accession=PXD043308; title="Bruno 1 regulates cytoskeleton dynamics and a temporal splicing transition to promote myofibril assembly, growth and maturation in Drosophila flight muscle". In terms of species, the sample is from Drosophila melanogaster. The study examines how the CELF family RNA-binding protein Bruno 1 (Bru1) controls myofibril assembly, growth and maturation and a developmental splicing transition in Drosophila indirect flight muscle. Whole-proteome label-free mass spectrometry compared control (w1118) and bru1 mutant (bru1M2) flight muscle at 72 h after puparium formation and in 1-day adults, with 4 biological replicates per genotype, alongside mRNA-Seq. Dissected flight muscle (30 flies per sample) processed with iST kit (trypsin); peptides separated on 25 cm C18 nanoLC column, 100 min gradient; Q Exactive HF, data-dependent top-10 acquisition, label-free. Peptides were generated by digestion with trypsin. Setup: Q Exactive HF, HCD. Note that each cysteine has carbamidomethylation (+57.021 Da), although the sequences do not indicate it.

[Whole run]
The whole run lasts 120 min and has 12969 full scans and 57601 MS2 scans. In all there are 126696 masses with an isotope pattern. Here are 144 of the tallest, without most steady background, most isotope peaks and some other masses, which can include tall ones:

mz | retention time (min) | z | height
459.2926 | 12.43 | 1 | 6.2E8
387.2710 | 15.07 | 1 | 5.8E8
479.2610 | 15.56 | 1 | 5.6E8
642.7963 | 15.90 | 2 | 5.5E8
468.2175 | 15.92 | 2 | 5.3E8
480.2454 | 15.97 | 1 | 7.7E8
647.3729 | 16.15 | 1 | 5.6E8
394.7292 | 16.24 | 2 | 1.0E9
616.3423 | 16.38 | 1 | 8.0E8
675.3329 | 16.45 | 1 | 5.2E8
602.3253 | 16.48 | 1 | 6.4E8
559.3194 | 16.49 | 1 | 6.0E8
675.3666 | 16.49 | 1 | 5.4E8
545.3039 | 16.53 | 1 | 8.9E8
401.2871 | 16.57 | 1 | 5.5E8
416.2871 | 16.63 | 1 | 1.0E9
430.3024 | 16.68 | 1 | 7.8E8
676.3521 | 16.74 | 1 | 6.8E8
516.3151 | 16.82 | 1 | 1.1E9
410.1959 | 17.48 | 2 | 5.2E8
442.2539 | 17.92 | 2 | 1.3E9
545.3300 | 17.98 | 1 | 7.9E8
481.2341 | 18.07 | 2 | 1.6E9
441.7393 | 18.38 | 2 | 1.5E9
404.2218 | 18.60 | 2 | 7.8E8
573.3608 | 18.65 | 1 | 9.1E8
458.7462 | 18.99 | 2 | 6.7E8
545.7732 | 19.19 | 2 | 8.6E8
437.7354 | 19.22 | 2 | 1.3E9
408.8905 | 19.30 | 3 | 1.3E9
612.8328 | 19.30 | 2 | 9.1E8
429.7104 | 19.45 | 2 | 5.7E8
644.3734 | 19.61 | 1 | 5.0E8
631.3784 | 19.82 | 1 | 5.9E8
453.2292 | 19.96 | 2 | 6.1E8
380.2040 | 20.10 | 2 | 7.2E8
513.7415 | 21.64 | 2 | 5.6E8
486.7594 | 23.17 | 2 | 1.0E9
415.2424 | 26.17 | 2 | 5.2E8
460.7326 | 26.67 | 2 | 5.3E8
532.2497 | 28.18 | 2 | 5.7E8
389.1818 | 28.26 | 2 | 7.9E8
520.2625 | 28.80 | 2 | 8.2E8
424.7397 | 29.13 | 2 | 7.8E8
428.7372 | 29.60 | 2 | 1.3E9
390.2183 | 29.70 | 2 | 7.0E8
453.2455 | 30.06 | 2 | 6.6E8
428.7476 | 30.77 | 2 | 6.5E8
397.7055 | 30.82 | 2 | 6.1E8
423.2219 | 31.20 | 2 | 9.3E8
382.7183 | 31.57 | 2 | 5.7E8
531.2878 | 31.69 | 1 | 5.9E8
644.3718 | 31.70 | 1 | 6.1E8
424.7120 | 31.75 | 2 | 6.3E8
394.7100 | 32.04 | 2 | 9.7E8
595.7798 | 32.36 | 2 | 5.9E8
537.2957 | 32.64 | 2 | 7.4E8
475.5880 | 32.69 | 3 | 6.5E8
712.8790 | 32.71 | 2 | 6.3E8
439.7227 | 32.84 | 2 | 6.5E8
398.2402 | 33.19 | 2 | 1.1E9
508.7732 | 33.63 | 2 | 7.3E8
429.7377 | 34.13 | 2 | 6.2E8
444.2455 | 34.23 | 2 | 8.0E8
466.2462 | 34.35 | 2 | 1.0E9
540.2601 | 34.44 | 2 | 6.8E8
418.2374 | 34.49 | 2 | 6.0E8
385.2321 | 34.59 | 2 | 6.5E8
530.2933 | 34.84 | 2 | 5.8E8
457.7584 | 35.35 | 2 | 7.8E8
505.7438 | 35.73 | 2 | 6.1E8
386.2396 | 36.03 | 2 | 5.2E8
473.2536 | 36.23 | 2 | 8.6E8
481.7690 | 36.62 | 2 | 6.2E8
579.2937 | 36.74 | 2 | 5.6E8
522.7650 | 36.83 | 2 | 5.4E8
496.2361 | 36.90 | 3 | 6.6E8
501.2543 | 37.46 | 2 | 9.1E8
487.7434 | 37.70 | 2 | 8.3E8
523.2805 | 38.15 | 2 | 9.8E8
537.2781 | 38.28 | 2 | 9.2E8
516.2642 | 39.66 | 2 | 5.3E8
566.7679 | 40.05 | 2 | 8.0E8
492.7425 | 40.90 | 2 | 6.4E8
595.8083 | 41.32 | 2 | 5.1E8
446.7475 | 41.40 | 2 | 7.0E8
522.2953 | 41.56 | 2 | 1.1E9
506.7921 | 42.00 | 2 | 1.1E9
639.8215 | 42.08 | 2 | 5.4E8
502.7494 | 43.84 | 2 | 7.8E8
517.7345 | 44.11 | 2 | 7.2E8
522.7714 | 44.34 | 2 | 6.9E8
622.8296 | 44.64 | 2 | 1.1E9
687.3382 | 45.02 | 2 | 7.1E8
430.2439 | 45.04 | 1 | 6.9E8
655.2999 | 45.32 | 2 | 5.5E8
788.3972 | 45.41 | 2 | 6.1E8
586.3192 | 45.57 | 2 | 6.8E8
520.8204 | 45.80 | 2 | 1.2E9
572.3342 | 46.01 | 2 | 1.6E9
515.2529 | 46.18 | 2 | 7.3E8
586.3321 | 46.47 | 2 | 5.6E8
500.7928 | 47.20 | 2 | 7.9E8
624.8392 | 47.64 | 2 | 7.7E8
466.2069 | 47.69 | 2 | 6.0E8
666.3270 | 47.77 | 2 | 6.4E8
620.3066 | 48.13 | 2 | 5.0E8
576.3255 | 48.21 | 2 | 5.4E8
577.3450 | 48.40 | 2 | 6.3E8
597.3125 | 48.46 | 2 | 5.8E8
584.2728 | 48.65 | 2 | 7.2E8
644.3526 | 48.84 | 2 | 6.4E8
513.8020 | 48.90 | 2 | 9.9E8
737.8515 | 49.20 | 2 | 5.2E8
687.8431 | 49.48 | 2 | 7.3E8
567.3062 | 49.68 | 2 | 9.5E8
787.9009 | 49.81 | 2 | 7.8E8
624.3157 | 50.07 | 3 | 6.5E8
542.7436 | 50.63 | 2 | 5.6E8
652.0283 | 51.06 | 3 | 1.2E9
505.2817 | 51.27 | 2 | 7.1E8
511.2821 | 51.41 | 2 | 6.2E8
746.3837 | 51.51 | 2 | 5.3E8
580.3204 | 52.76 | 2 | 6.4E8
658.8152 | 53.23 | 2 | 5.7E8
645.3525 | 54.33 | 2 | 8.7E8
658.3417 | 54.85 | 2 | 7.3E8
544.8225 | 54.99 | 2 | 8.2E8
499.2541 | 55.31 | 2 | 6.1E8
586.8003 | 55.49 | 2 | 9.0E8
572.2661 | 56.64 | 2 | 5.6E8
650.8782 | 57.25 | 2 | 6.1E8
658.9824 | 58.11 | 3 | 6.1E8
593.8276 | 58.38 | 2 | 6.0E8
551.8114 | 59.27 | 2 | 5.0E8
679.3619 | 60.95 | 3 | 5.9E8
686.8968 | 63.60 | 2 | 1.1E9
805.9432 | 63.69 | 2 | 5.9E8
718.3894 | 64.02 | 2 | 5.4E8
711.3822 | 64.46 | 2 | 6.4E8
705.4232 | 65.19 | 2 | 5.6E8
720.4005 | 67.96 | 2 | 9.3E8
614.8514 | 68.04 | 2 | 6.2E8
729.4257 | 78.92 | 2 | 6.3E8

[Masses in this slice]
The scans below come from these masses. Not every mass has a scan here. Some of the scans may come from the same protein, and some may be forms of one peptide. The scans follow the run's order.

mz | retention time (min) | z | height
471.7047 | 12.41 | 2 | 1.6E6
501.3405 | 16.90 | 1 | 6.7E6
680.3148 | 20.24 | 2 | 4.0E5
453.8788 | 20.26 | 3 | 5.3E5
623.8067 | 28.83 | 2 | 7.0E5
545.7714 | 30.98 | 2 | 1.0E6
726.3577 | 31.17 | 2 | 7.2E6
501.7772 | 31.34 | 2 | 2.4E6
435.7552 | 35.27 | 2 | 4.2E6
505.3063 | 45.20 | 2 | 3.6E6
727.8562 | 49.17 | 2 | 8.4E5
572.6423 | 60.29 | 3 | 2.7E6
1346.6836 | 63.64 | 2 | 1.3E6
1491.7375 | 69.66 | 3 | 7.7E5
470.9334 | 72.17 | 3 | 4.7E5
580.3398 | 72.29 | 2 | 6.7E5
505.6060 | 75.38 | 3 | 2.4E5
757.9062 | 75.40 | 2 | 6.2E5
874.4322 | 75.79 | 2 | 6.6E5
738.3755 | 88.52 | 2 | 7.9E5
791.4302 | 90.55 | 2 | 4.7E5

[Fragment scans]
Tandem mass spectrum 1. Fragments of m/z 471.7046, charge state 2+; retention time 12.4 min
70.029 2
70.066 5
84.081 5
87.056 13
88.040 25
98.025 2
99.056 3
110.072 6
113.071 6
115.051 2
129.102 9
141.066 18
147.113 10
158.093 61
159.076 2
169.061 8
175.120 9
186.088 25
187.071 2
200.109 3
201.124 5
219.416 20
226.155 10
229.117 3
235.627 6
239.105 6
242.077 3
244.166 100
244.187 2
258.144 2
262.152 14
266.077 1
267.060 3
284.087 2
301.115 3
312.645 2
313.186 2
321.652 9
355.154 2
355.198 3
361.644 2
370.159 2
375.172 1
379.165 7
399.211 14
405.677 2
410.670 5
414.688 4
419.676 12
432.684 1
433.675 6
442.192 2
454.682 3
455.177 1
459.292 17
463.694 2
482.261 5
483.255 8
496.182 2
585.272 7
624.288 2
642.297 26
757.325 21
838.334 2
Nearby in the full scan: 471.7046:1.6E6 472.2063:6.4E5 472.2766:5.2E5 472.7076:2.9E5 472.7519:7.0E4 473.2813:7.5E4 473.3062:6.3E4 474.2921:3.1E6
Call: NADGDAHSR, firm, 99%
Protein: Protein 4.1 homolog (cora, Q9V8R9)
Marked peaks:
70.029 2 n/a
70.066 5 n/a
84.081 5 n/a
87.056 13 a1
88.040 25 imm. D
98.025 2 n/a
99.056 3 n/a
110.072 6 imm. H
113.071 6 n/a
115.051 2 n/a
129.102 9 n/a
141.066 18 n/a
147.113 10 n/a
158.093 61 a2
159.076 2 AD-CO internal
169.061 8 b2-NH3
175.120 9 y1
186.088 25 b2
187.071 2 AD internal
200.109 3 n/a
201.124 5 n/a
219.416 20 n/a
226.155 10 n/a
229.117 3 n/a
235.627 6 y4(2+)
239.105 6 n/a
242.077 3 n/a
244.166 100 n/a
244.187 2 n/a
258.144 2 n/a
262.152 14 y2
266.077 1 n/a
267.060 3 n/a
284.087 2 b3-NH3
301.115 3 b3
312.645 2 y6-H2O(2+)
313.186 2 n/a
321.652 9 y6(2+)
355.154 2 n/a
355.198 3 n/a
361.644 2 n/a
370.159 2 y7-H2O(2+)
375.172 1 n/a
379.165 7 y7(2+)
399.211 14 y3
405.677 2 y8-H2O(2+)
410.670 5 n/a
414.688 4 y8(2+)
419.676 12 n/a
432.684 1 n/a
433.675 6 n/a
442.192 2 n/a
454.682 3 n/a
455.177 1 n/a
459.292 17 n/a
463.694 2 n/a
482.261 5 n/a
483.255 8 n/a
496.182 2 n/a
585.272 7 y5
624.288 2 y6-H2O
642.297 26 y6
757.325 21 y7
838.334 2 n/a

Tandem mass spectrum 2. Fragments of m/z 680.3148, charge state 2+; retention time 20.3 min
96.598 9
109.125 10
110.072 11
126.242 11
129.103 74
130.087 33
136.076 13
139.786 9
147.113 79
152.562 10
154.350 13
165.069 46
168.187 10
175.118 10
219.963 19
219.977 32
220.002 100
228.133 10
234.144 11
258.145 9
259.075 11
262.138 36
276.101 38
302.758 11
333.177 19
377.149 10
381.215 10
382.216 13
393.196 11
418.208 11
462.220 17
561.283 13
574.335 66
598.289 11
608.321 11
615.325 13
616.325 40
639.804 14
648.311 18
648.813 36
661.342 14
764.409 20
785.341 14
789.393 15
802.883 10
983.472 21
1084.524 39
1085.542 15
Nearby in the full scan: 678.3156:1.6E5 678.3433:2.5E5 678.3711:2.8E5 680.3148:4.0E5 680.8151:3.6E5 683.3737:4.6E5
Call: M(+15.99)QTGHVEVEADK, firm, 99%
Protein: Aspartyl-tRNA synthetase, mitochondrial, isoform D (AspRS-m, M9PDL2)
Marked peaks:
96.598 9 n/a
109.125 10 n/a
110.072 11 imm. H
126.242 11 n/a
129.103 74 y1-H2O
130.087 33 y1-NH3
136.076 13 n/a
139.786 9 n/a
147.113 79 y1
152.562 10 n/a
154.350 13 n/a
165.069 46 n/a
168.187 10 n/a
175.118 10 n/a
219.963 19 n/a
219.977 32 n/a
220.002 100 n/a
228.133 10 n/a
234.144 11 n/a
258.145 9 n/a
259.075 11 b2-NH3
262.138 36 y2
276.101 38 b2
302.758 11 n/a
333.177 19 y3
377.149 10 b3
381.215 10 n/a
382.216 13 n/a
393.196 11 n/a
418.208 11 n/a
462.220 17 y4
561.283 13 y5
574.335 66 n/a
598.289 11 y11-NH3(2+)
608.321 11 n/a
615.325 13 n/a
616.325 40 n/a
639.804 14 n/a
648.311 18 parent-CH4SO(2+)
648.813 36 n/a
661.342 14 n/a
764.409 20 n/a
785.341 14 n/a
789.393 15 y7
802.883 10 n/a
983.472 21 y9
1084.524 39 y10
1085.542 15 n/a

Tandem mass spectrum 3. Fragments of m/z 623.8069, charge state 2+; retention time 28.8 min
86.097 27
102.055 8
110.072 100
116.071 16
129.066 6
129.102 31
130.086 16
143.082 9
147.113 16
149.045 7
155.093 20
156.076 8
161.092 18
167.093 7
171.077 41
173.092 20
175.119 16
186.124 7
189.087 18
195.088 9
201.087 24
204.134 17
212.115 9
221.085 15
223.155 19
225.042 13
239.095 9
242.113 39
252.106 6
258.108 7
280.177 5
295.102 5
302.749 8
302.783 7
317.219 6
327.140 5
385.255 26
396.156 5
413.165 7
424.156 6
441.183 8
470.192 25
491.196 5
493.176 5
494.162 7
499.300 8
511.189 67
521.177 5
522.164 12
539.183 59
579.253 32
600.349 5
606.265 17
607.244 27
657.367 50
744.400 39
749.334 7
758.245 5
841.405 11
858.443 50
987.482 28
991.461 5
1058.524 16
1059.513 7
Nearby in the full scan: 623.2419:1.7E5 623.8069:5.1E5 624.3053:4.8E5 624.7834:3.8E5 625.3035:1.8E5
Call: STAENSGTNPLR, firm, 99%
Protein: Acyl-coenzyme A diphosphatase FITM2 (Fitm2, Q9VRJ2)
Marked peaks:
86.097 27 imm. L/I
102.055 8 imm. E
110.072 100 n/a
116.071 16 n/a
129.066 6 n/a
129.102 31 n/a
130.086 16 n/a
143.082 9 n/a
147.113 16 n/a
149.045 7 n/a
155.093 20 n/a
156.076 8 n/a
161.092 18 a2
167.093 7 n/a
171.077 41 b2-H2O
173.092 20 n/a
175.119 16 y1
186.124 7 n/a
189.087 18 b2
195.088 9 n/a
201.087 24 n/a
204.134 17 n/a
212.115 9 n/a
221.085 15 n/a
223.155 19 n/a
225.042 13 n/a
239.095 9 n/a
242.113 39 b3-H2O
252.106 6 n/a
258.108 7 n/a
280.177 5 n/a
295.102 5 n/a
302.749 8 n/a
302.783 7 n/a
317.219 6 n/a
327.140 5 n/a
385.255 26 y3
396.156 5 n/a
413.165 7 n/a
424.156 6 n/a
441.183 8 n/a
470.192 25 n/a
491.196 5 n/a
493.176 5 n/a
494.162 7 n/a
499.300 8 y4
511.189 67 n/a
521.177 5 n/a
522.164 12 n/a
539.183 59 n/a
579.253 32 n/a
600.349 5 y5
606.265 17 n/a
607.244 27 n/a
657.367 50 y6
744.400 39 y7
749.334 7 n/a
758.245 5 n/a
841.405 11 n/a
858.443 50 y8
987.482 28 y9
991.461 5 n/a
1058.524 16 y10
1059.513 7 n/a

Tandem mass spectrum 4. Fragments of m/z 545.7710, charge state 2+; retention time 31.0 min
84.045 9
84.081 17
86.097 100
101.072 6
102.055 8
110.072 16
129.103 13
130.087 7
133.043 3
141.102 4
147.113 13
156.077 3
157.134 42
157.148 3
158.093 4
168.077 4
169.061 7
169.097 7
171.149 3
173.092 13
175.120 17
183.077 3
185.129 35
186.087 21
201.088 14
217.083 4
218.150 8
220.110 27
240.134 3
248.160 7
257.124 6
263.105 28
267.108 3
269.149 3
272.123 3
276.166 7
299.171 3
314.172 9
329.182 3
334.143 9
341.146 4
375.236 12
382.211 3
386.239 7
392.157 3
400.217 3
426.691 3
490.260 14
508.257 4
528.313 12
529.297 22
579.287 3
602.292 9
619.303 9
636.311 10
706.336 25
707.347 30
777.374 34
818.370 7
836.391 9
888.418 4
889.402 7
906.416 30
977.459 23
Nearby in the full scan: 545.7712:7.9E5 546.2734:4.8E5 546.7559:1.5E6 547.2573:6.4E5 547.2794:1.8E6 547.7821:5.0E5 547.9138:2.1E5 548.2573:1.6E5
Call: IAEASEDVTR, firm, 99%
Protein: Vinculin (Vinc, O46037)
Marked peaks:
84.045 9 imm. E-H2O
84.081 17 n/a
86.097 100 imm. L/I
101.072 6 n/a
102.055 8 imm. E
110.072 16 n/a
129.103 13 n/a
130.087 7 n/a
133.043 3 n/a
141.102 4 n/a
147.113 13 n/a
156.077 3 n/a
157.134 42 a2
157.148 3 n/a
158.093 4 y1-NH3
168.077 4 n/a
169.061 7 n/a
169.097 7 n/a
171.149 3 n/a
173.092 13 AE-CO internal
175.120 17 y1
183.077 3 AE-H2O internal
185.129 35 b2
186.087 21 n/a
201.088 14 AE internal
217.083 4 SE internal
218.150 8 n/a
220.110 27 n/a
240.134 3 n/a
248.160 7 n/a
257.124 6 n/a
263.105 28 n/a
267.108 3 n/a
269.149 3 n/a
272.123 3 AEA internal
276.166 7 y2
299.171 3 n/a
314.172 9 b3
329.182 3 n/a
334.143 9 n/a
341.146 4 n/a
375.236 12 y3
382.211 3 n/a
386.239 7 n/a
392.157 3 n/a
400.217 3 n/a
426.691 3 n/a
490.260 14 y4
508.257 4 n/a
528.313 12 n/a
529.297 22 n/a
579.287 3 n/a
602.292 9 n/a
619.303 9 y5
636.311 10 n/a
706.336 25 y6
707.347 30 n/a
777.374 34 y7
818.370 7 n/a
836.391 9 n/a
888.418 4 y8-H2O
889.402 7 y8-NH3
906.416 30 y8
977.459 23 y9

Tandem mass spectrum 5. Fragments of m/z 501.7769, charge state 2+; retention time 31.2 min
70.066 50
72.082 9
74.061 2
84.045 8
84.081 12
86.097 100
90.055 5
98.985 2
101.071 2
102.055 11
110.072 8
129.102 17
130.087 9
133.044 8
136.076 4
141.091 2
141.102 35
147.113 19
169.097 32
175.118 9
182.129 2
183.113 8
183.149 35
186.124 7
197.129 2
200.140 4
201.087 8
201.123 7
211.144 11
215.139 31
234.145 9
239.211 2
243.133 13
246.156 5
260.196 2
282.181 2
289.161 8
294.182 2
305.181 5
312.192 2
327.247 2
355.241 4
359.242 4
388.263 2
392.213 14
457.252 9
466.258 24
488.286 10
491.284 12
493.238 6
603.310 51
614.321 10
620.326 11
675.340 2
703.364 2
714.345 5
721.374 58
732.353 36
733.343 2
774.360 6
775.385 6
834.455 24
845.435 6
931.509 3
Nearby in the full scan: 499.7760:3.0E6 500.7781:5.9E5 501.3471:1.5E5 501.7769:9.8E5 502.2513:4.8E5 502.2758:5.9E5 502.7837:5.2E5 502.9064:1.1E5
Call: APITEVSASK, firm, 99%
Protein: Protein 4.1 homolog (cora, Q9V8R9)
Marked peaks:
70.066 50 imm. P
72.082 9 imm. V
74.061 2 imm. T
84.045 8 imm. E-H2O
84.081 12 imm. K-NH3
86.097 100 imm. L/I
90.055 5 n/a
98.985 2 n/a
101.071 2 n/a
102.055 11 imm. E
110.072 8 n/a
129.102 17 y1-H2O
130.087 9 y1-NH3
133.044 8 n/a
136.076 4 n/a
141.091 2 n/a
141.102 35 a2
147.113 19 y1
169.097 32 b2
175.118 9 n/a
182.129 2 n/a
183.113 8 n/a
183.149 35 PI-CO internal
186.124 7 n/a
197.129 2 IT-H2O internal
200.140 4 n/a
201.087 8 n/a
201.123 7 n/a
211.144 11 PI internal
215.139 31 IT internal
234.145 9 y2
239.211 2 n/a
243.133 13 n/a
246.156 5 n/a
260.196 2 n/a
282.181 2 b3
289.161 8 n/a
294.182 2 PIT-H2O internal
305.181 5 y3
312.192 2 PIT internal
327.247 2 n/a
355.241 4 n/a
359.242 4 n/a
388.263 2 n/a
392.213 14 y4
457.252 9 y9-H2O(2+)
466.258 24 y9(2+)
488.286 10 n/a
491.284 12 y5
493.238 6 n/a
603.310 51 n/a
614.321 10 n/a
620.326 11 y6
675.340 2 n/a
703.364 2 y7-H2O
714.345 5 n/a
721.374 58 y7
732.353 36 n/a
733.343 2 n/a
774.360 6 n/a
775.385 6 n/a
834.455 24 y8
845.435 6 n/a
931.509 3 y9

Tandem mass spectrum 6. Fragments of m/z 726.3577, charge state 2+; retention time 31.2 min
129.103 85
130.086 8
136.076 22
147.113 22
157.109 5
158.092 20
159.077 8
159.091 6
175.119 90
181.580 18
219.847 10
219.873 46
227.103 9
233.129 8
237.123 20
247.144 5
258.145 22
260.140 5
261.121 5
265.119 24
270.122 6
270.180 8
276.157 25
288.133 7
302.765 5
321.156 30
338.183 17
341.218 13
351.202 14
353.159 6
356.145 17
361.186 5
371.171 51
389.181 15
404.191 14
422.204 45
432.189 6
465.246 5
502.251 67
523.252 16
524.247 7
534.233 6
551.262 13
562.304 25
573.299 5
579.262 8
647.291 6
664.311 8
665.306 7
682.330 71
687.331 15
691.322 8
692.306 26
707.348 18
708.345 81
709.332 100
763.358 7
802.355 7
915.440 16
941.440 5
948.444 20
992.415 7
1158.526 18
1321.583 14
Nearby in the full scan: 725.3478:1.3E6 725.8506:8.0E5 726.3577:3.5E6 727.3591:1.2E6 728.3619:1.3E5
Call: unassigned

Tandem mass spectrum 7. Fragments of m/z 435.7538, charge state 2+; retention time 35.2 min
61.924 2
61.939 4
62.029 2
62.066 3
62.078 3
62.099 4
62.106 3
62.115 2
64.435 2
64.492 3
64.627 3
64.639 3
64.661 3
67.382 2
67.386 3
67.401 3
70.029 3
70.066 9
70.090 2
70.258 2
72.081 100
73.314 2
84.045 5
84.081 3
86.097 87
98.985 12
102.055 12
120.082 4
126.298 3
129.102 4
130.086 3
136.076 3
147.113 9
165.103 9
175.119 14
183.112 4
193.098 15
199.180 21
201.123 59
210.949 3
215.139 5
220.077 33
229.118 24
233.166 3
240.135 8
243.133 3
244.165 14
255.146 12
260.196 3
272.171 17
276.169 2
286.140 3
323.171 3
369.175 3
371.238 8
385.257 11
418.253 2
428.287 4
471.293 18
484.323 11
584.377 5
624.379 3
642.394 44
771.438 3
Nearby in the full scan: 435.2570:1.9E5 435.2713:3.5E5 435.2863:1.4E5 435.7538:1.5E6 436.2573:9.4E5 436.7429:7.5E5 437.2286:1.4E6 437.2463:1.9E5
Call: VEGTVIPR, firm, 99%
Protein: Aspartyl-tRNA synthetase, mitochondrial, isoform D (AspRS-m, M9PDL2)
Marked peaks:
61.924 2 n/a
61.939 4 n/a
62.029 2 n/a
62.066 3 n/a
62.078 3 n/a
62.099 4 n/a
62.106 3 n/a
62.115 2 n/a
64.435 2 n/a
64.492 3 n/a
64.627 3 n/a
64.639 3 n/a
64.661 3 n/a
67.382 2 n/a
67.386 3 n/a
67.401 3 n/a
70.029 3 n/a
70.066 9 imm. P
70.090 2 n/a
70.258 2 n/a
72.081 100 imm. V
73.314 2 n/a
84.045 5 imm. E-H2O
84.081 3 n/a
86.097 87 imm. L/I
98.985 12 n/a
102.055 12 imm. E
120.082 4 n/a
126.298 3 n/a
129.102 4 n/a
130.086 3 n/a
136.076 3 n/a
147.113 9 n/a
165.103 9 n/a
175.119 14 y1
183.112 4 n/a
193.098 15 n/a
199.180 21 n/a
201.123 59 a2
210.949 3 n/a
215.139 5 n/a
220.077 33 n/a
229.118 24 b2
233.166 3 n/a
240.135 8 n/a
243.133 3 n/a
244.165 14 n/a
255.146 12 y2-NH3
260.196 3 n/a
272.171 17 y2
276.169 2 n/a
286.140 3 b3
323.171 3 n/a
369.175 3 b4-H2O
371.238 8 n/a
385.257 11 y3
418.253 2 n/a
428.287 4 n/a
471.293 18 n/a
484.323 11 y4
584.377 5 n/a
624.379 3 y6-H2O
642.394 44 y6
771.438 3 y7

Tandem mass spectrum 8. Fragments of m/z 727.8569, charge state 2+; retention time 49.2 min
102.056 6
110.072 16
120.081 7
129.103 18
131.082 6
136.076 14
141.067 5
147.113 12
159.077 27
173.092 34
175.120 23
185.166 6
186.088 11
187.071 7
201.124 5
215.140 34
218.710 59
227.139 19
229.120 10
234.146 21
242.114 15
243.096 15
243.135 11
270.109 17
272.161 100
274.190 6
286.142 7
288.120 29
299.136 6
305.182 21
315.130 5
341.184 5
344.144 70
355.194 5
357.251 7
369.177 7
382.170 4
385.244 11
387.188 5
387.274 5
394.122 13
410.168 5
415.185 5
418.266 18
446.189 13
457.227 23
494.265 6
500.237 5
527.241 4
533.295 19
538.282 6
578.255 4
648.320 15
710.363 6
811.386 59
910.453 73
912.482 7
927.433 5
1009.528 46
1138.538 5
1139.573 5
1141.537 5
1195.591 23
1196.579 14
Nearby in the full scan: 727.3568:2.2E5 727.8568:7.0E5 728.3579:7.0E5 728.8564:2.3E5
Call: ASTGEVVYDDLASK, firm, 99%
Protein: Oligopeptide transporter 1 (CG32780, X2JCG8)
Marked peaks:
102.056 6 imm. E
110.072 16 n/a
120.081 7 n/a
129.103 18 y1-H2O
131.082 6 a2
136.076 14 imm. Y
141.067 5 b2-H2O
147.113 12 y1
159.077 27 b2
173.092 34 n/a
175.120 23 n/a
185.166 6 n/a
186.088 11 n/a
187.071 7 n/a
201.124 5 n/a
215.140 34 n/a
218.710 59 n/a
227.139 19 n/a
229.120 10 n/a
234.146 21 y2
242.114 15 b3-H2O
243.096 15 n/a
243.135 11 n/a
270.109 17 TGE-H2O internal
272.161 100 LAS internal
274.190 6 n/a
286.142 7 GEV internal
288.120 29 TGE internal
299.136 6 b4-H2O
305.182 21 y3
315.130 5 n/a
341.184 5 n/a
344.144 70 DDL internal
355.194 5 n/a
357.251 7 n/a
369.177 7 n/a
382.170 4 n/a
385.244 11 n/a
387.188 5 TGEV internal
387.274 5 n/a
394.122 13 YDD internal
410.168 5 n/a
415.185 5 DDLA internal
418.266 18 y4
446.189 13 b5
457.227 23 n/a
494.265 6 n/a
500.237 5 n/a
527.241 4 b6-H2O
533.295 19 y5
538.282 6 n/a
578.255 4 n/a
648.320 15 y6
710.363 6 n/a
811.386 59 y7
910.453 73 y8
912.482 7 n/a
927.433 5 n/a
1009.528 46 y9
1138.538 5 n/a
1139.573 5 n/a
1141.537 5 n/a
1195.591 23 y11
1196.579 14 n/a

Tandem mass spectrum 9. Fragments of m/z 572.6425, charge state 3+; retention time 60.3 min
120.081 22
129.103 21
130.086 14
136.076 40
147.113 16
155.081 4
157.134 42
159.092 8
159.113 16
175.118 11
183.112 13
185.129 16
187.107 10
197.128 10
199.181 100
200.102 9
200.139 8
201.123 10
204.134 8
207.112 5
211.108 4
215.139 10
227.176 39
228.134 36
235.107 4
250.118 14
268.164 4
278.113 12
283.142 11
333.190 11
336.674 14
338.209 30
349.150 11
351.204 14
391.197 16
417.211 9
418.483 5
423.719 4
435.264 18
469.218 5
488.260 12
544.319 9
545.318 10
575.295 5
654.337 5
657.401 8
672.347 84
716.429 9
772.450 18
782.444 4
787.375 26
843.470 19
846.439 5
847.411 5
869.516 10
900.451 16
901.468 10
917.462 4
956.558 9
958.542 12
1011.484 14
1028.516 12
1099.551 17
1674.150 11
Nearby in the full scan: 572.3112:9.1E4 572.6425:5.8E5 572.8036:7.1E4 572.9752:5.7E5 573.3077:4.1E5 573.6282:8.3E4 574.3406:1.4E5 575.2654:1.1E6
Call: LILNYAQIDPSHFGK, firm, 99%
Protein: Protein 4.1 homolog (cora, Q9V8R9)
Marked peaks:
120.081 22 imm. F
129.103 21 y1-H2O
130.086 14 y1-NH3
136.076 40 imm. Y
147.113 16 y1
155.081 4 n/a
157.134 42 n/a
159.092 8 n/a
159.113 16 n/a
175.118 11 n/a
183.112 13 n/a
185.129 16 n/a
187.107 10 y2-NH3
197.128 10 n/a
199.181 100 a2
200.102 9 AQ internal
200.139 8 LN-CO internal
201.123 10 n/a
204.134 8 y2
207.112 5 YA-CO internal
211.108 4 n/a
215.139 10 n/a
227.176 39 b2
228.134 36 LN internal
235.107 4 YA internal
250.118 14 NY-CO internal
268.164 4 n/a
278.113 12 NY internal
283.142 11 n/a
333.190 11 y3-H2O
336.674 14 y6(2+)
338.209 30 n/a
349.150 11 NYA internal
351.204 14 y3
391.197 16 LNY internal
417.211 9 n/a
418.483 5 n/a
423.719 4 n/a
435.264 18 n/a
469.218 5 PSHF internal
488.260 12 y4
544.319 9 n/a
545.318 10 n/a
575.295 5 y5
654.337 5 y6-H2O
657.401 8 n/a
672.347 84 y6
716.429 9 n/a
772.450 18 n/a
782.444 4 n/a
787.375 26 y7
843.470 19 n/a
846.439 5 n/a
847.411 5 n/a
869.516 10 n/a
900.451 16 y8
901.468 10 n/a
917.462 4 n/a
956.558 9 n/a
958.542 12 n/a
1011.484 14 y9-NH3
1028.516 12 y9
1099.551 17 y10
1674.150 11 n/a

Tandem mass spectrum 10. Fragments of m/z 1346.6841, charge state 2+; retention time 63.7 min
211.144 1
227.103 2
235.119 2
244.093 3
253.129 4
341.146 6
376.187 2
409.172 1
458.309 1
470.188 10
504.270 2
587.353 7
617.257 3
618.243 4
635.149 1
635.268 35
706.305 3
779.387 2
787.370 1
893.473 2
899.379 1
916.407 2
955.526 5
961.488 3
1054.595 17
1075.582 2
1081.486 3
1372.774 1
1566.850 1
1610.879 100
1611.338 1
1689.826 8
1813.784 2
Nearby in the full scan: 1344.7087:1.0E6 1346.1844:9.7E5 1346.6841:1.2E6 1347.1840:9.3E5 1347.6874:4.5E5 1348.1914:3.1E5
Call: unknown

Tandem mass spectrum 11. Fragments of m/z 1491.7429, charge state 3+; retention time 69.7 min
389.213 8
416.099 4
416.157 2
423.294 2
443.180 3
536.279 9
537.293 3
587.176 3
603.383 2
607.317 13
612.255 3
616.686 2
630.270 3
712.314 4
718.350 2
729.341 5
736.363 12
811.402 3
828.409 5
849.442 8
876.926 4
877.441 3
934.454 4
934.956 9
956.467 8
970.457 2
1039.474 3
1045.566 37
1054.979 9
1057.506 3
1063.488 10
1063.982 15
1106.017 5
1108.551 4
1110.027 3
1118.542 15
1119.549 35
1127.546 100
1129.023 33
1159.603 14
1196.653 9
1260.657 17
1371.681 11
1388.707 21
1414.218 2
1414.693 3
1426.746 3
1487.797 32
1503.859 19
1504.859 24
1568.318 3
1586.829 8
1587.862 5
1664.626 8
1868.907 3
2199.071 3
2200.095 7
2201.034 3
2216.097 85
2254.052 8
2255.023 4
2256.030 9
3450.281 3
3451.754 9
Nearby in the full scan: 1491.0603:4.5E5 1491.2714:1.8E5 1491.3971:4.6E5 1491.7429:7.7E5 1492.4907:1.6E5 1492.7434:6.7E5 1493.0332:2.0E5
Call: no confident match

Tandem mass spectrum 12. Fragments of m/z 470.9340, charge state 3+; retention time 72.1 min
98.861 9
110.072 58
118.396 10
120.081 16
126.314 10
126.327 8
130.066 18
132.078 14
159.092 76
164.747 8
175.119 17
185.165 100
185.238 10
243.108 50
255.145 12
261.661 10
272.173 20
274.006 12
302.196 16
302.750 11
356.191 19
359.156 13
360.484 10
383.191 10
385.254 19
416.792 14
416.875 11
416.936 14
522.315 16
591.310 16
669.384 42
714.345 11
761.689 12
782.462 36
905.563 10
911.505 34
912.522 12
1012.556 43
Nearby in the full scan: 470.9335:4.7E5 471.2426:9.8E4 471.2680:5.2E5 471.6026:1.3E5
Call: LVWTELFHLPR, firm, 99%
Protein: RE18590p (CG13497, Q86P20)
Marked peaks:
98.861 9 n/a
110.072 58 imm. H
118.396 10 n/a
120.081 16 imm. F
126.314 10 n/a
126.327 8 n/a
130.066 18 n/a
132.078 14 n/a
159.092 76 imm. W
164.747 8 n/a
175.119 17 y1
185.165 100 a2
185.238 10 n/a
243.108 50 n/a
255.145 12 y2-NH3
261.661 10 y4(2+)
272.173 20 y2
274.006 12 n/a
302.196 16 n/a
302.750 11 n/a
356.191 19 n/a
359.156 13 n/a
360.484 10 n/a
383.191 10 n/a
385.254 19 y3
416.792 14 n/a
416.875 11 n/a
416.936 14 n/a
522.315 16 y4
591.310 16 y9-NH3(2+)
669.384 42 y5
714.345 11 n/a
761.689 12 n/a
782.462 36 y6
905.563 10 n/a
911.505 34 y7
912.522 12 n/a
1012.556 43 y8

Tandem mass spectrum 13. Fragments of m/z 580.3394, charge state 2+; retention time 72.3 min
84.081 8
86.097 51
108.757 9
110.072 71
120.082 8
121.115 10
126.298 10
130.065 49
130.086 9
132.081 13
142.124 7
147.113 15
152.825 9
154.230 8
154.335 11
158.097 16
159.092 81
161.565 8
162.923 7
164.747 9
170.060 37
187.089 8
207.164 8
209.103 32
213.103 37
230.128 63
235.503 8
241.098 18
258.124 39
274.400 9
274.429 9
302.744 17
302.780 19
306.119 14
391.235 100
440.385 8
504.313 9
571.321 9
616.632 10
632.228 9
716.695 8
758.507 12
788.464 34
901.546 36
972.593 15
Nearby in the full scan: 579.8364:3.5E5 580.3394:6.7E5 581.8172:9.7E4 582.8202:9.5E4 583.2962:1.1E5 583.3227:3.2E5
Call: WALGLNLPFK picked at isotope +1, firm, 99%
Protein: Probable sodium/potassium/calcium exchanger CG1090 (CG1090, Q9VN12)
Marked peaks:
84.081 8 imm. K-NH3
86.097 51 imm. L/I
108.757 9 n/a
110.072 71 n/a
120.082 8 imm. F
121.115 10 n/a
126.298 10 n/a
130.065 49 n/a
130.086 9 y1-NH3
132.081 13 n/a
142.124 7 n/a
147.113 15 y1
152.825 9 n/a
154.230 8 n/a
154.335 11 n/a
158.097 16 n/a
159.092 81 imm. W
161.565 8 n/a
162.923 7 n/a
164.747 9 n/a
170.060 37 n/a
187.089 8 n/a
207.164 8 n/a
209.103 32 n/a
213.103 37 n/a
230.128 63 a2
235.503 8 n/a
241.098 18 n/a
258.124 39 b2
274.400 9 n/a
274.429 9 n/a
302.744 17 n/a
302.780 19 n/a
306.119 14 n/a
391.235 100 y3
440.385 8 n/a
504.313 9 y4
571.321 9 parent-NH3(2+)
616.632 10 n/a
632.228 9 n/a
716.695 8 n/a
758.507 12 n/a
788.464 34 y7
901.546 36 y8
972.593 15 y9

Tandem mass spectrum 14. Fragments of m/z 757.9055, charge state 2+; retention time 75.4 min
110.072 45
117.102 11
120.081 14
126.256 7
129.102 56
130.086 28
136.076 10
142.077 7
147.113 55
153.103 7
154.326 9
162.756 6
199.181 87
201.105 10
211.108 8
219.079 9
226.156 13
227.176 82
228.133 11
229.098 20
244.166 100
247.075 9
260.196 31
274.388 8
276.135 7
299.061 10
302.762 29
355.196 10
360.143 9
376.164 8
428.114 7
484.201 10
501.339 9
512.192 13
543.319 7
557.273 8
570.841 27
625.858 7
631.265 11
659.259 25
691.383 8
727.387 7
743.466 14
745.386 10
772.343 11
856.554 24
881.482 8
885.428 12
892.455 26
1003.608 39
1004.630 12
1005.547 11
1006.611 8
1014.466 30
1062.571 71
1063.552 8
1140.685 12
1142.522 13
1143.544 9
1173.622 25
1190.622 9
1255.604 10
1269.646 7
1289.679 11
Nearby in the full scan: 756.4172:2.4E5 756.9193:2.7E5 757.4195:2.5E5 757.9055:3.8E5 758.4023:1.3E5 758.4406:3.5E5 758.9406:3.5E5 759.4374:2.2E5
Call: DMQHFILEQILK, firm, 99%
Protein: Aspartyl-tRNA synthetase, mitochondrial, isoform D (AspRS-m, M9PDL2)
Marked peaks:
110.072 45 imm. H
117.102 11 n/a
120.081 14 imm. F
126.256 7 n/a
129.102 56 y1-H2O
130.086 28 y1-NH3
136.076 10 n/a
142.077 7 n/a
147.113 55 y1
153.103 7 n/a
154.326 9 n/a
162.756 6 n/a
199.181 87 n/a
201.105 10 n/a
211.108 8 n/a
219.079 9 a2
226.156 13 n/a
227.176 82 n/a
228.133 11 n/a
229.098 20 n/a
244.166 100 n/a
247.075 9 b2
260.196 31 y2
274.388 8 n/a
276.135 7 n/a
299.061 10 n/a
302.762 29 n/a
355.196 10 n/a
360.143 9 n/a
376.164 8 n/a
428.114 7 n/a
484.201 10 n/a
501.339 9 y4
512.192 13 b4
543.319 7 n/a
557.273 8 n/a
570.841 27 y9(2+)
625.858 7 n/a
631.265 11 a5
659.259 25 b5
691.383 8 y11-H2O(2+)
727.387 7 n/a
743.466 14 y6
745.386 10 n/a
772.343 11 b6
856.554 24 y7
881.482 8 n/a
885.428 12 b7
892.455 26 n/a
1003.608 39 y8
1004.630 12 n/a
1005.547 11 n/a
1006.611 8 n/a
1014.466 30 b8
1062.571 71 n/a
1063.552 8 n/a
1140.685 12 y9
1142.522 13 b9
1143.544 9 n/a
1173.622 25 n/a
1190.622 9 n/a
1255.604 10 b10
1269.646 7 n/a
1289.679 11 n/a
Further peaks fit a co-eluting peptide: LIVQGLFQIMEPK, charge 2, m/z 758.43; its peaks: b2 227.18, y2 244.17, y6 745.39, y7 892.46, y8 1005.55, y9 1062.57, y10 1190.62

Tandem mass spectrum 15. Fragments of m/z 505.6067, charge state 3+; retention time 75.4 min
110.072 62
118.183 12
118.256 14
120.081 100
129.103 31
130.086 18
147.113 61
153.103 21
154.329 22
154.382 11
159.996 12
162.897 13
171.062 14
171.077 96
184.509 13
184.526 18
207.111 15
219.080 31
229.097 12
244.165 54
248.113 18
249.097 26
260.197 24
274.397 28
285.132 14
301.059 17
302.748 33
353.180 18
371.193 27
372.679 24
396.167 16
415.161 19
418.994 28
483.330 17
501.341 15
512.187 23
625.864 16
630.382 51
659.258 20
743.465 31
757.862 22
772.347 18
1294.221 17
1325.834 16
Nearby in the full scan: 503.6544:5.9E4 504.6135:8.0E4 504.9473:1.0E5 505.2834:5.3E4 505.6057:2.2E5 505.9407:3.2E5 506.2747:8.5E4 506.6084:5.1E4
The same neutral mass as scan 14, at another charge and at about the same time. The peaks in common include that scan's b4, b5, b6, y1, y2, y4 and y6.
Call: DMQHFILEQILK, firm, 99%
Protein: Aspartyl-tRNA synthetase, mitochondrial, isoform D (AspRS-m, M9PDL2)
Marked peaks:
110.072 62 imm. H
118.183 12 n/a
118.256 14 n/a
120.081 100 imm. F
129.103 31 y1-H2O
130.086 18 y1-NH3
147.113 61 y1
153.103 21 n/a
154.329 22 n/a
154.382 11 n/a
159.996 12 n/a
162.897 13 n/a
171.062 14 n/a
171.077 96 n/a
184.509 13 n/a
184.526 18 n/a
207.111 15 n/a
219.080 31 a2
229.097 12 n/a
244.165 54 n/a
248.113 18 n/a
249.097 26 n/a
260.197 24 y2
274.397 28 n/a
285.132 14 HF internal
301.059 17 n/a
302.748 33 n/a
353.180 18 LEQ-H2O internal
371.193 27 LEQ internal
372.679 24 n/a
396.167 16 n/a
415.161 19 n/a
418.994 28 n/a
483.330 17 y4-H2O
501.341 15 y4
512.187 23 b4
625.864 16 y10-H2O(2+)
630.382 51 y5
659.258 20 b5
743.465 31 y6
757.862 22 n/a
772.347 18 b6
1294.221 17 n/a
1325.834 16 n/a

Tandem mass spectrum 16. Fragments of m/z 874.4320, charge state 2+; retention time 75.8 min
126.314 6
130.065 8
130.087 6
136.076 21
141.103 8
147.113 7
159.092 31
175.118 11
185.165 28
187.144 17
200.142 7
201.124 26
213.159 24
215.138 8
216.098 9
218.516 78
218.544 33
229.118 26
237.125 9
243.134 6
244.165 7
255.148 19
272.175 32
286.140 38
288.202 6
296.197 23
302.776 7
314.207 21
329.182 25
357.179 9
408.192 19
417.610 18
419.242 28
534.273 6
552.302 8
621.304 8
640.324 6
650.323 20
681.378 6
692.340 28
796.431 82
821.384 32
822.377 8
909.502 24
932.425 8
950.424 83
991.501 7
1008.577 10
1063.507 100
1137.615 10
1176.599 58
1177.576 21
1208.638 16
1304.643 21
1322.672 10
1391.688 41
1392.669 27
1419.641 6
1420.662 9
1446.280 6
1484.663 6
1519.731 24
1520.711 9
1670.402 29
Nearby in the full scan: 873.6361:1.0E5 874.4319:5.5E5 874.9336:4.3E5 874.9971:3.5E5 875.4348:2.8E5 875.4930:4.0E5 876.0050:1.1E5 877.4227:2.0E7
Call: VEGASQLLEEASDMLR, firm, 99%
Protein: Vinculin (Vinc, O46037)
Marked peaks:
126.314 6 n/a
130.065 8 n/a
130.087 6 n/a
136.076 21 n/a
141.103 8 n/a
147.113 7 n/a
159.092 31 n/a
175.118 11 y1
185.165 28 n/a
187.144 17 n/a
200.142 7 n/a
201.124 26 a2
213.159 24 n/a
215.138 8 LE-CO internal
216.098 9 SQ internal
218.516 78 n/a
218.544 33 n/a
229.118 26 b2
237.125 9 n/a
243.134 6 LE internal
244.165 7 n/a
255.148 19 n/a
272.175 32 n/a
286.140 38 b3
288.202 6 y2
296.197 23 n/a
302.776 7 n/a
314.207 21 n/a
329.182 25 a4
357.179 9 b4
408.192 19 n/a
417.610 18 n/a
419.242 28 y3
534.273 6 y4
552.302 8 n/a
621.304 8 y5
640.324 6 n/a
650.323 20 n/a
681.378 6 n/a
692.340 28 y6
796.431 82 n/a
821.384 32 y7
822.377 8 n/a
909.502 24 n/a
932.425 8 y8-H2O
950.424 83 y8
991.501 7 n/a
1008.577 10 n/a
1063.507 100 y9
1137.615 10 n/a
1176.599 58 y10
1177.576 21 n/a
1208.638 16 n/a
1304.643 21 y11
1322.672 10 n/a
1391.688 41 y12
1392.669 27 n/a
1419.641 6 n/a
1420.662 9 n/a
1446.280 6 n/a
1484.663 6 n/a
1519.731 24 y14
1520.711 9 n/a
1670.402 29 n/a
Further peaks fit a co-eluting peptide: LVTLNAEVIPFYLEK, charge 2, m/z 875.00; its peaks: y1 147.11, b2 213.16, b3 314.21, y4 552.30, y8 1008.58, y9 1137.62

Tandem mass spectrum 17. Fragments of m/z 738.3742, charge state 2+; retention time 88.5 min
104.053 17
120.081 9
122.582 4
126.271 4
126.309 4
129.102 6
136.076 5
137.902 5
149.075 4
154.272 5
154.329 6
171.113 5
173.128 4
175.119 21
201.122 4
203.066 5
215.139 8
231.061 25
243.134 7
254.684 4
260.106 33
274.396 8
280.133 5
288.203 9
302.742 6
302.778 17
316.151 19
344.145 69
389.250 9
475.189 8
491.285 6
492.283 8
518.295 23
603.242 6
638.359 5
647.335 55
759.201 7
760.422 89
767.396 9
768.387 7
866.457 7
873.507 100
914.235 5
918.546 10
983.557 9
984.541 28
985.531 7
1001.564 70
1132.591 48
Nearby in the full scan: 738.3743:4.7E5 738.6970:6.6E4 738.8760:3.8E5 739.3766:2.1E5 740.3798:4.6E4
Call: DDIMQLIEETLR, firm, 99%
Protein: Aspartyl-tRNA synthetase, mitochondrial, isoform D (AspRS-m, M9PDL2)
Marked peaks:
104.053 17 imm. M
120.081 9 n/a
122.582 4 n/a
126.271 4 n/a
126.309 4 n/a
129.102 6 n/a
136.076 5 n/a
137.902 5 n/a
149.075 4 n/a
154.272 5 n/a
154.329 6 n/a
171.113 5 n/a
173.128 4 n/a
175.119 21 y1
201.122 4 n/a
203.066 5 a2
215.139 8 TL internal
231.061 25 b2
243.134 7 IE internal
254.684 4 n/a
260.106 33 MQ internal
274.396 8 n/a
280.133 5 n/a
288.203 9 y2
302.742 6 n/a
302.778 17 n/a
316.151 19 a3
344.145 69 b3
389.250 9 y3
475.189 8 b4
491.285 6 n/a
492.283 8 y8-H2O(2+)
518.295 23 y4
603.242 6 b5
638.359 5 n/a
647.335 55 y5
759.201 7 n/a
760.422 89 y6
767.396 9 n/a
768.387 7 n/a
866.457 7 n/a
873.507 100 y7
914.235 5 n/a
918.546 10 n/a
983.557 9 y8-H2O
984.541 28 y8-NH3
985.531 7 n/a
1001.564 70 y8
1132.591 48 y9

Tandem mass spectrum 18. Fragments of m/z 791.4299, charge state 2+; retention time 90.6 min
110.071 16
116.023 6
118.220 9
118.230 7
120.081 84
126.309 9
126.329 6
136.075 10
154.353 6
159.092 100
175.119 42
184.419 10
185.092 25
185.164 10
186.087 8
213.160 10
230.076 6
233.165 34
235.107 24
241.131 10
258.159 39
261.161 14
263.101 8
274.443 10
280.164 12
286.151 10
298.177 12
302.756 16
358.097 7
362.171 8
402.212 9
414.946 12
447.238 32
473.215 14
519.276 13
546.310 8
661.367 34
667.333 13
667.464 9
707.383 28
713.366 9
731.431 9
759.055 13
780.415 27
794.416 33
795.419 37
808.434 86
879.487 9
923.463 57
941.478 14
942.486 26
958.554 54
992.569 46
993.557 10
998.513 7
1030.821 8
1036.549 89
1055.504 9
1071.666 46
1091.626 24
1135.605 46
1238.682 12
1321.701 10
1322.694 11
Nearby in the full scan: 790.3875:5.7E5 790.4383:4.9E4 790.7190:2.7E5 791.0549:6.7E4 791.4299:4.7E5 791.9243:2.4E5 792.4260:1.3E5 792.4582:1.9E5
Call: FLWVIDFPLFER, firm, 99%
Protein: Aspartyl-tRNA synthetase, mitochondrial, isoform D (AspRS-m, M9PDL2)
Marked peaks:
110.071 16 n/a
116.023 6 n/a
118.220 9 n/a
118.230 7 n/a
120.081 84 imm. F
126.309 9 n/a
126.329 6 n/a
136.075 10 n/a
154.353 6 n/a
159.092 100 imm. W
175.119 42 y1
184.419 10 n/a
185.092 25 n/a
185.164 10 VI-CO internal
186.087 8 n/a
213.160 10 VI internal
230.076 6 n/a
233.165 34 a2
235.107 24 DF-CO internal
241.131 10 n/a
258.159 39 n/a
261.161 14 b2
263.101 8 DF internal
274.443 10 n/a
280.164 12 n/a
286.151 10 y2-H2O
298.177 12 n/a
302.756 16 n/a
358.097 7 n/a
362.171 8 n/a
402.212 9 n/a
414.946 12 n/a
447.238 32 b3
473.215 14 n/a
519.276 13 n/a
546.310 8 b4
661.367 34 y5
667.333 13 n/a
667.464 9 n/a
707.383 28 n/a
713.366 9 n/a
731.431 9 n/a
759.055 13 n/a
780.415 27 n/a
794.416 33 n/a
795.419 37 n/a
808.434 86 y6
879.487 9 n/a
923.463 57 y7
941.478 14 n/a
942.486 26 n/a
958.554 54 n/a
992.569 46 n/a
993.557 10 n/a
998.513 7 n/a
1030.821 8 n/a
1036.549 89 y8
1055.504 9 n/a
1071.666 46 n/a
1091.626 24 n/a
1135.605 46 y9
1238.682 12 n/a
1321.701 10 y10
1322.694 11 y10 iso1

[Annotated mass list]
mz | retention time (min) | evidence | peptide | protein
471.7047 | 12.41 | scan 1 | NADGDAHSR | cora
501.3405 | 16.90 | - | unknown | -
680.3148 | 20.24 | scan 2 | M(+15.99)QTGHVEVEADK | AspRS-m
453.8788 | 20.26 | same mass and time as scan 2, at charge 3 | M(+15.99)QTGHVEVEADK | AspRS-m
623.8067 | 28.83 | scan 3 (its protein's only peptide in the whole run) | STAENSGTNPLR | Fitm2 (rests on one peptide)
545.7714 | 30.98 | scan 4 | IAEASEDVTR | Vinc
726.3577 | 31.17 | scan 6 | unknown | -
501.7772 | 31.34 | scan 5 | APITEVSASK | cora
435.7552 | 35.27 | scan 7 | VEGTVIPR | AspRS-m
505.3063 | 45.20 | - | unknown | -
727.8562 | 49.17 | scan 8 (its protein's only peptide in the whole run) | ASTGEVVYDDLASK | Oligopeptide transporter 1 (X2JCG8) (rests on one peptide)
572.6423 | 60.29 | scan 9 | LILNYAQIDPSHFGK | cora
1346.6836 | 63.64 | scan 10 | unknown | -
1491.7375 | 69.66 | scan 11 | unknown | -
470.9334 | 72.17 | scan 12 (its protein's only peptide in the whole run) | LVWTELFHLPR | RE18590p (Q86P20) (rests on one peptide)
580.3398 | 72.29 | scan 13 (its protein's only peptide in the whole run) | WALGLNLPFK picked at isotope +1 | CG1090 (rests on one peptide)
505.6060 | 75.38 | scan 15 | DMQHFILEQILK | AspRS-m
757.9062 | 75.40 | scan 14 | DMQHFILEQILK | AspRS-m
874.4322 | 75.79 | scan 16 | VEGASQLLEEASDMLR | Vinc
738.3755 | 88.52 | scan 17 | DDIMQLIEETLR | AspRS-m
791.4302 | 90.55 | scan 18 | FLWVIDFPLFER | AspRS-m

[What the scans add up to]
- Scans 1, 5 and 9: 3 peptides of Protein 4.1 homolog (cora, Q9V8R9). These scans cover residues 392-400, 1107-1116 and 1350-1364 of its 1698 residues.
- Scans 2, 7, 14, 15, 17 and 18: 5 peptides of Aspartyl-tRNA synthetase, mitochondrial, isoform D (AspRS-m, M9PDL2). These scans cover residues 529-536, 545-556, 703-714, 884-895 and 955-966 of its 1139 residues.
- Scans 4 and 16: 2 peptides of Vinculin (Vinc, O46037). These scans cover residues 80-95 and 849-858 of its 961 residues.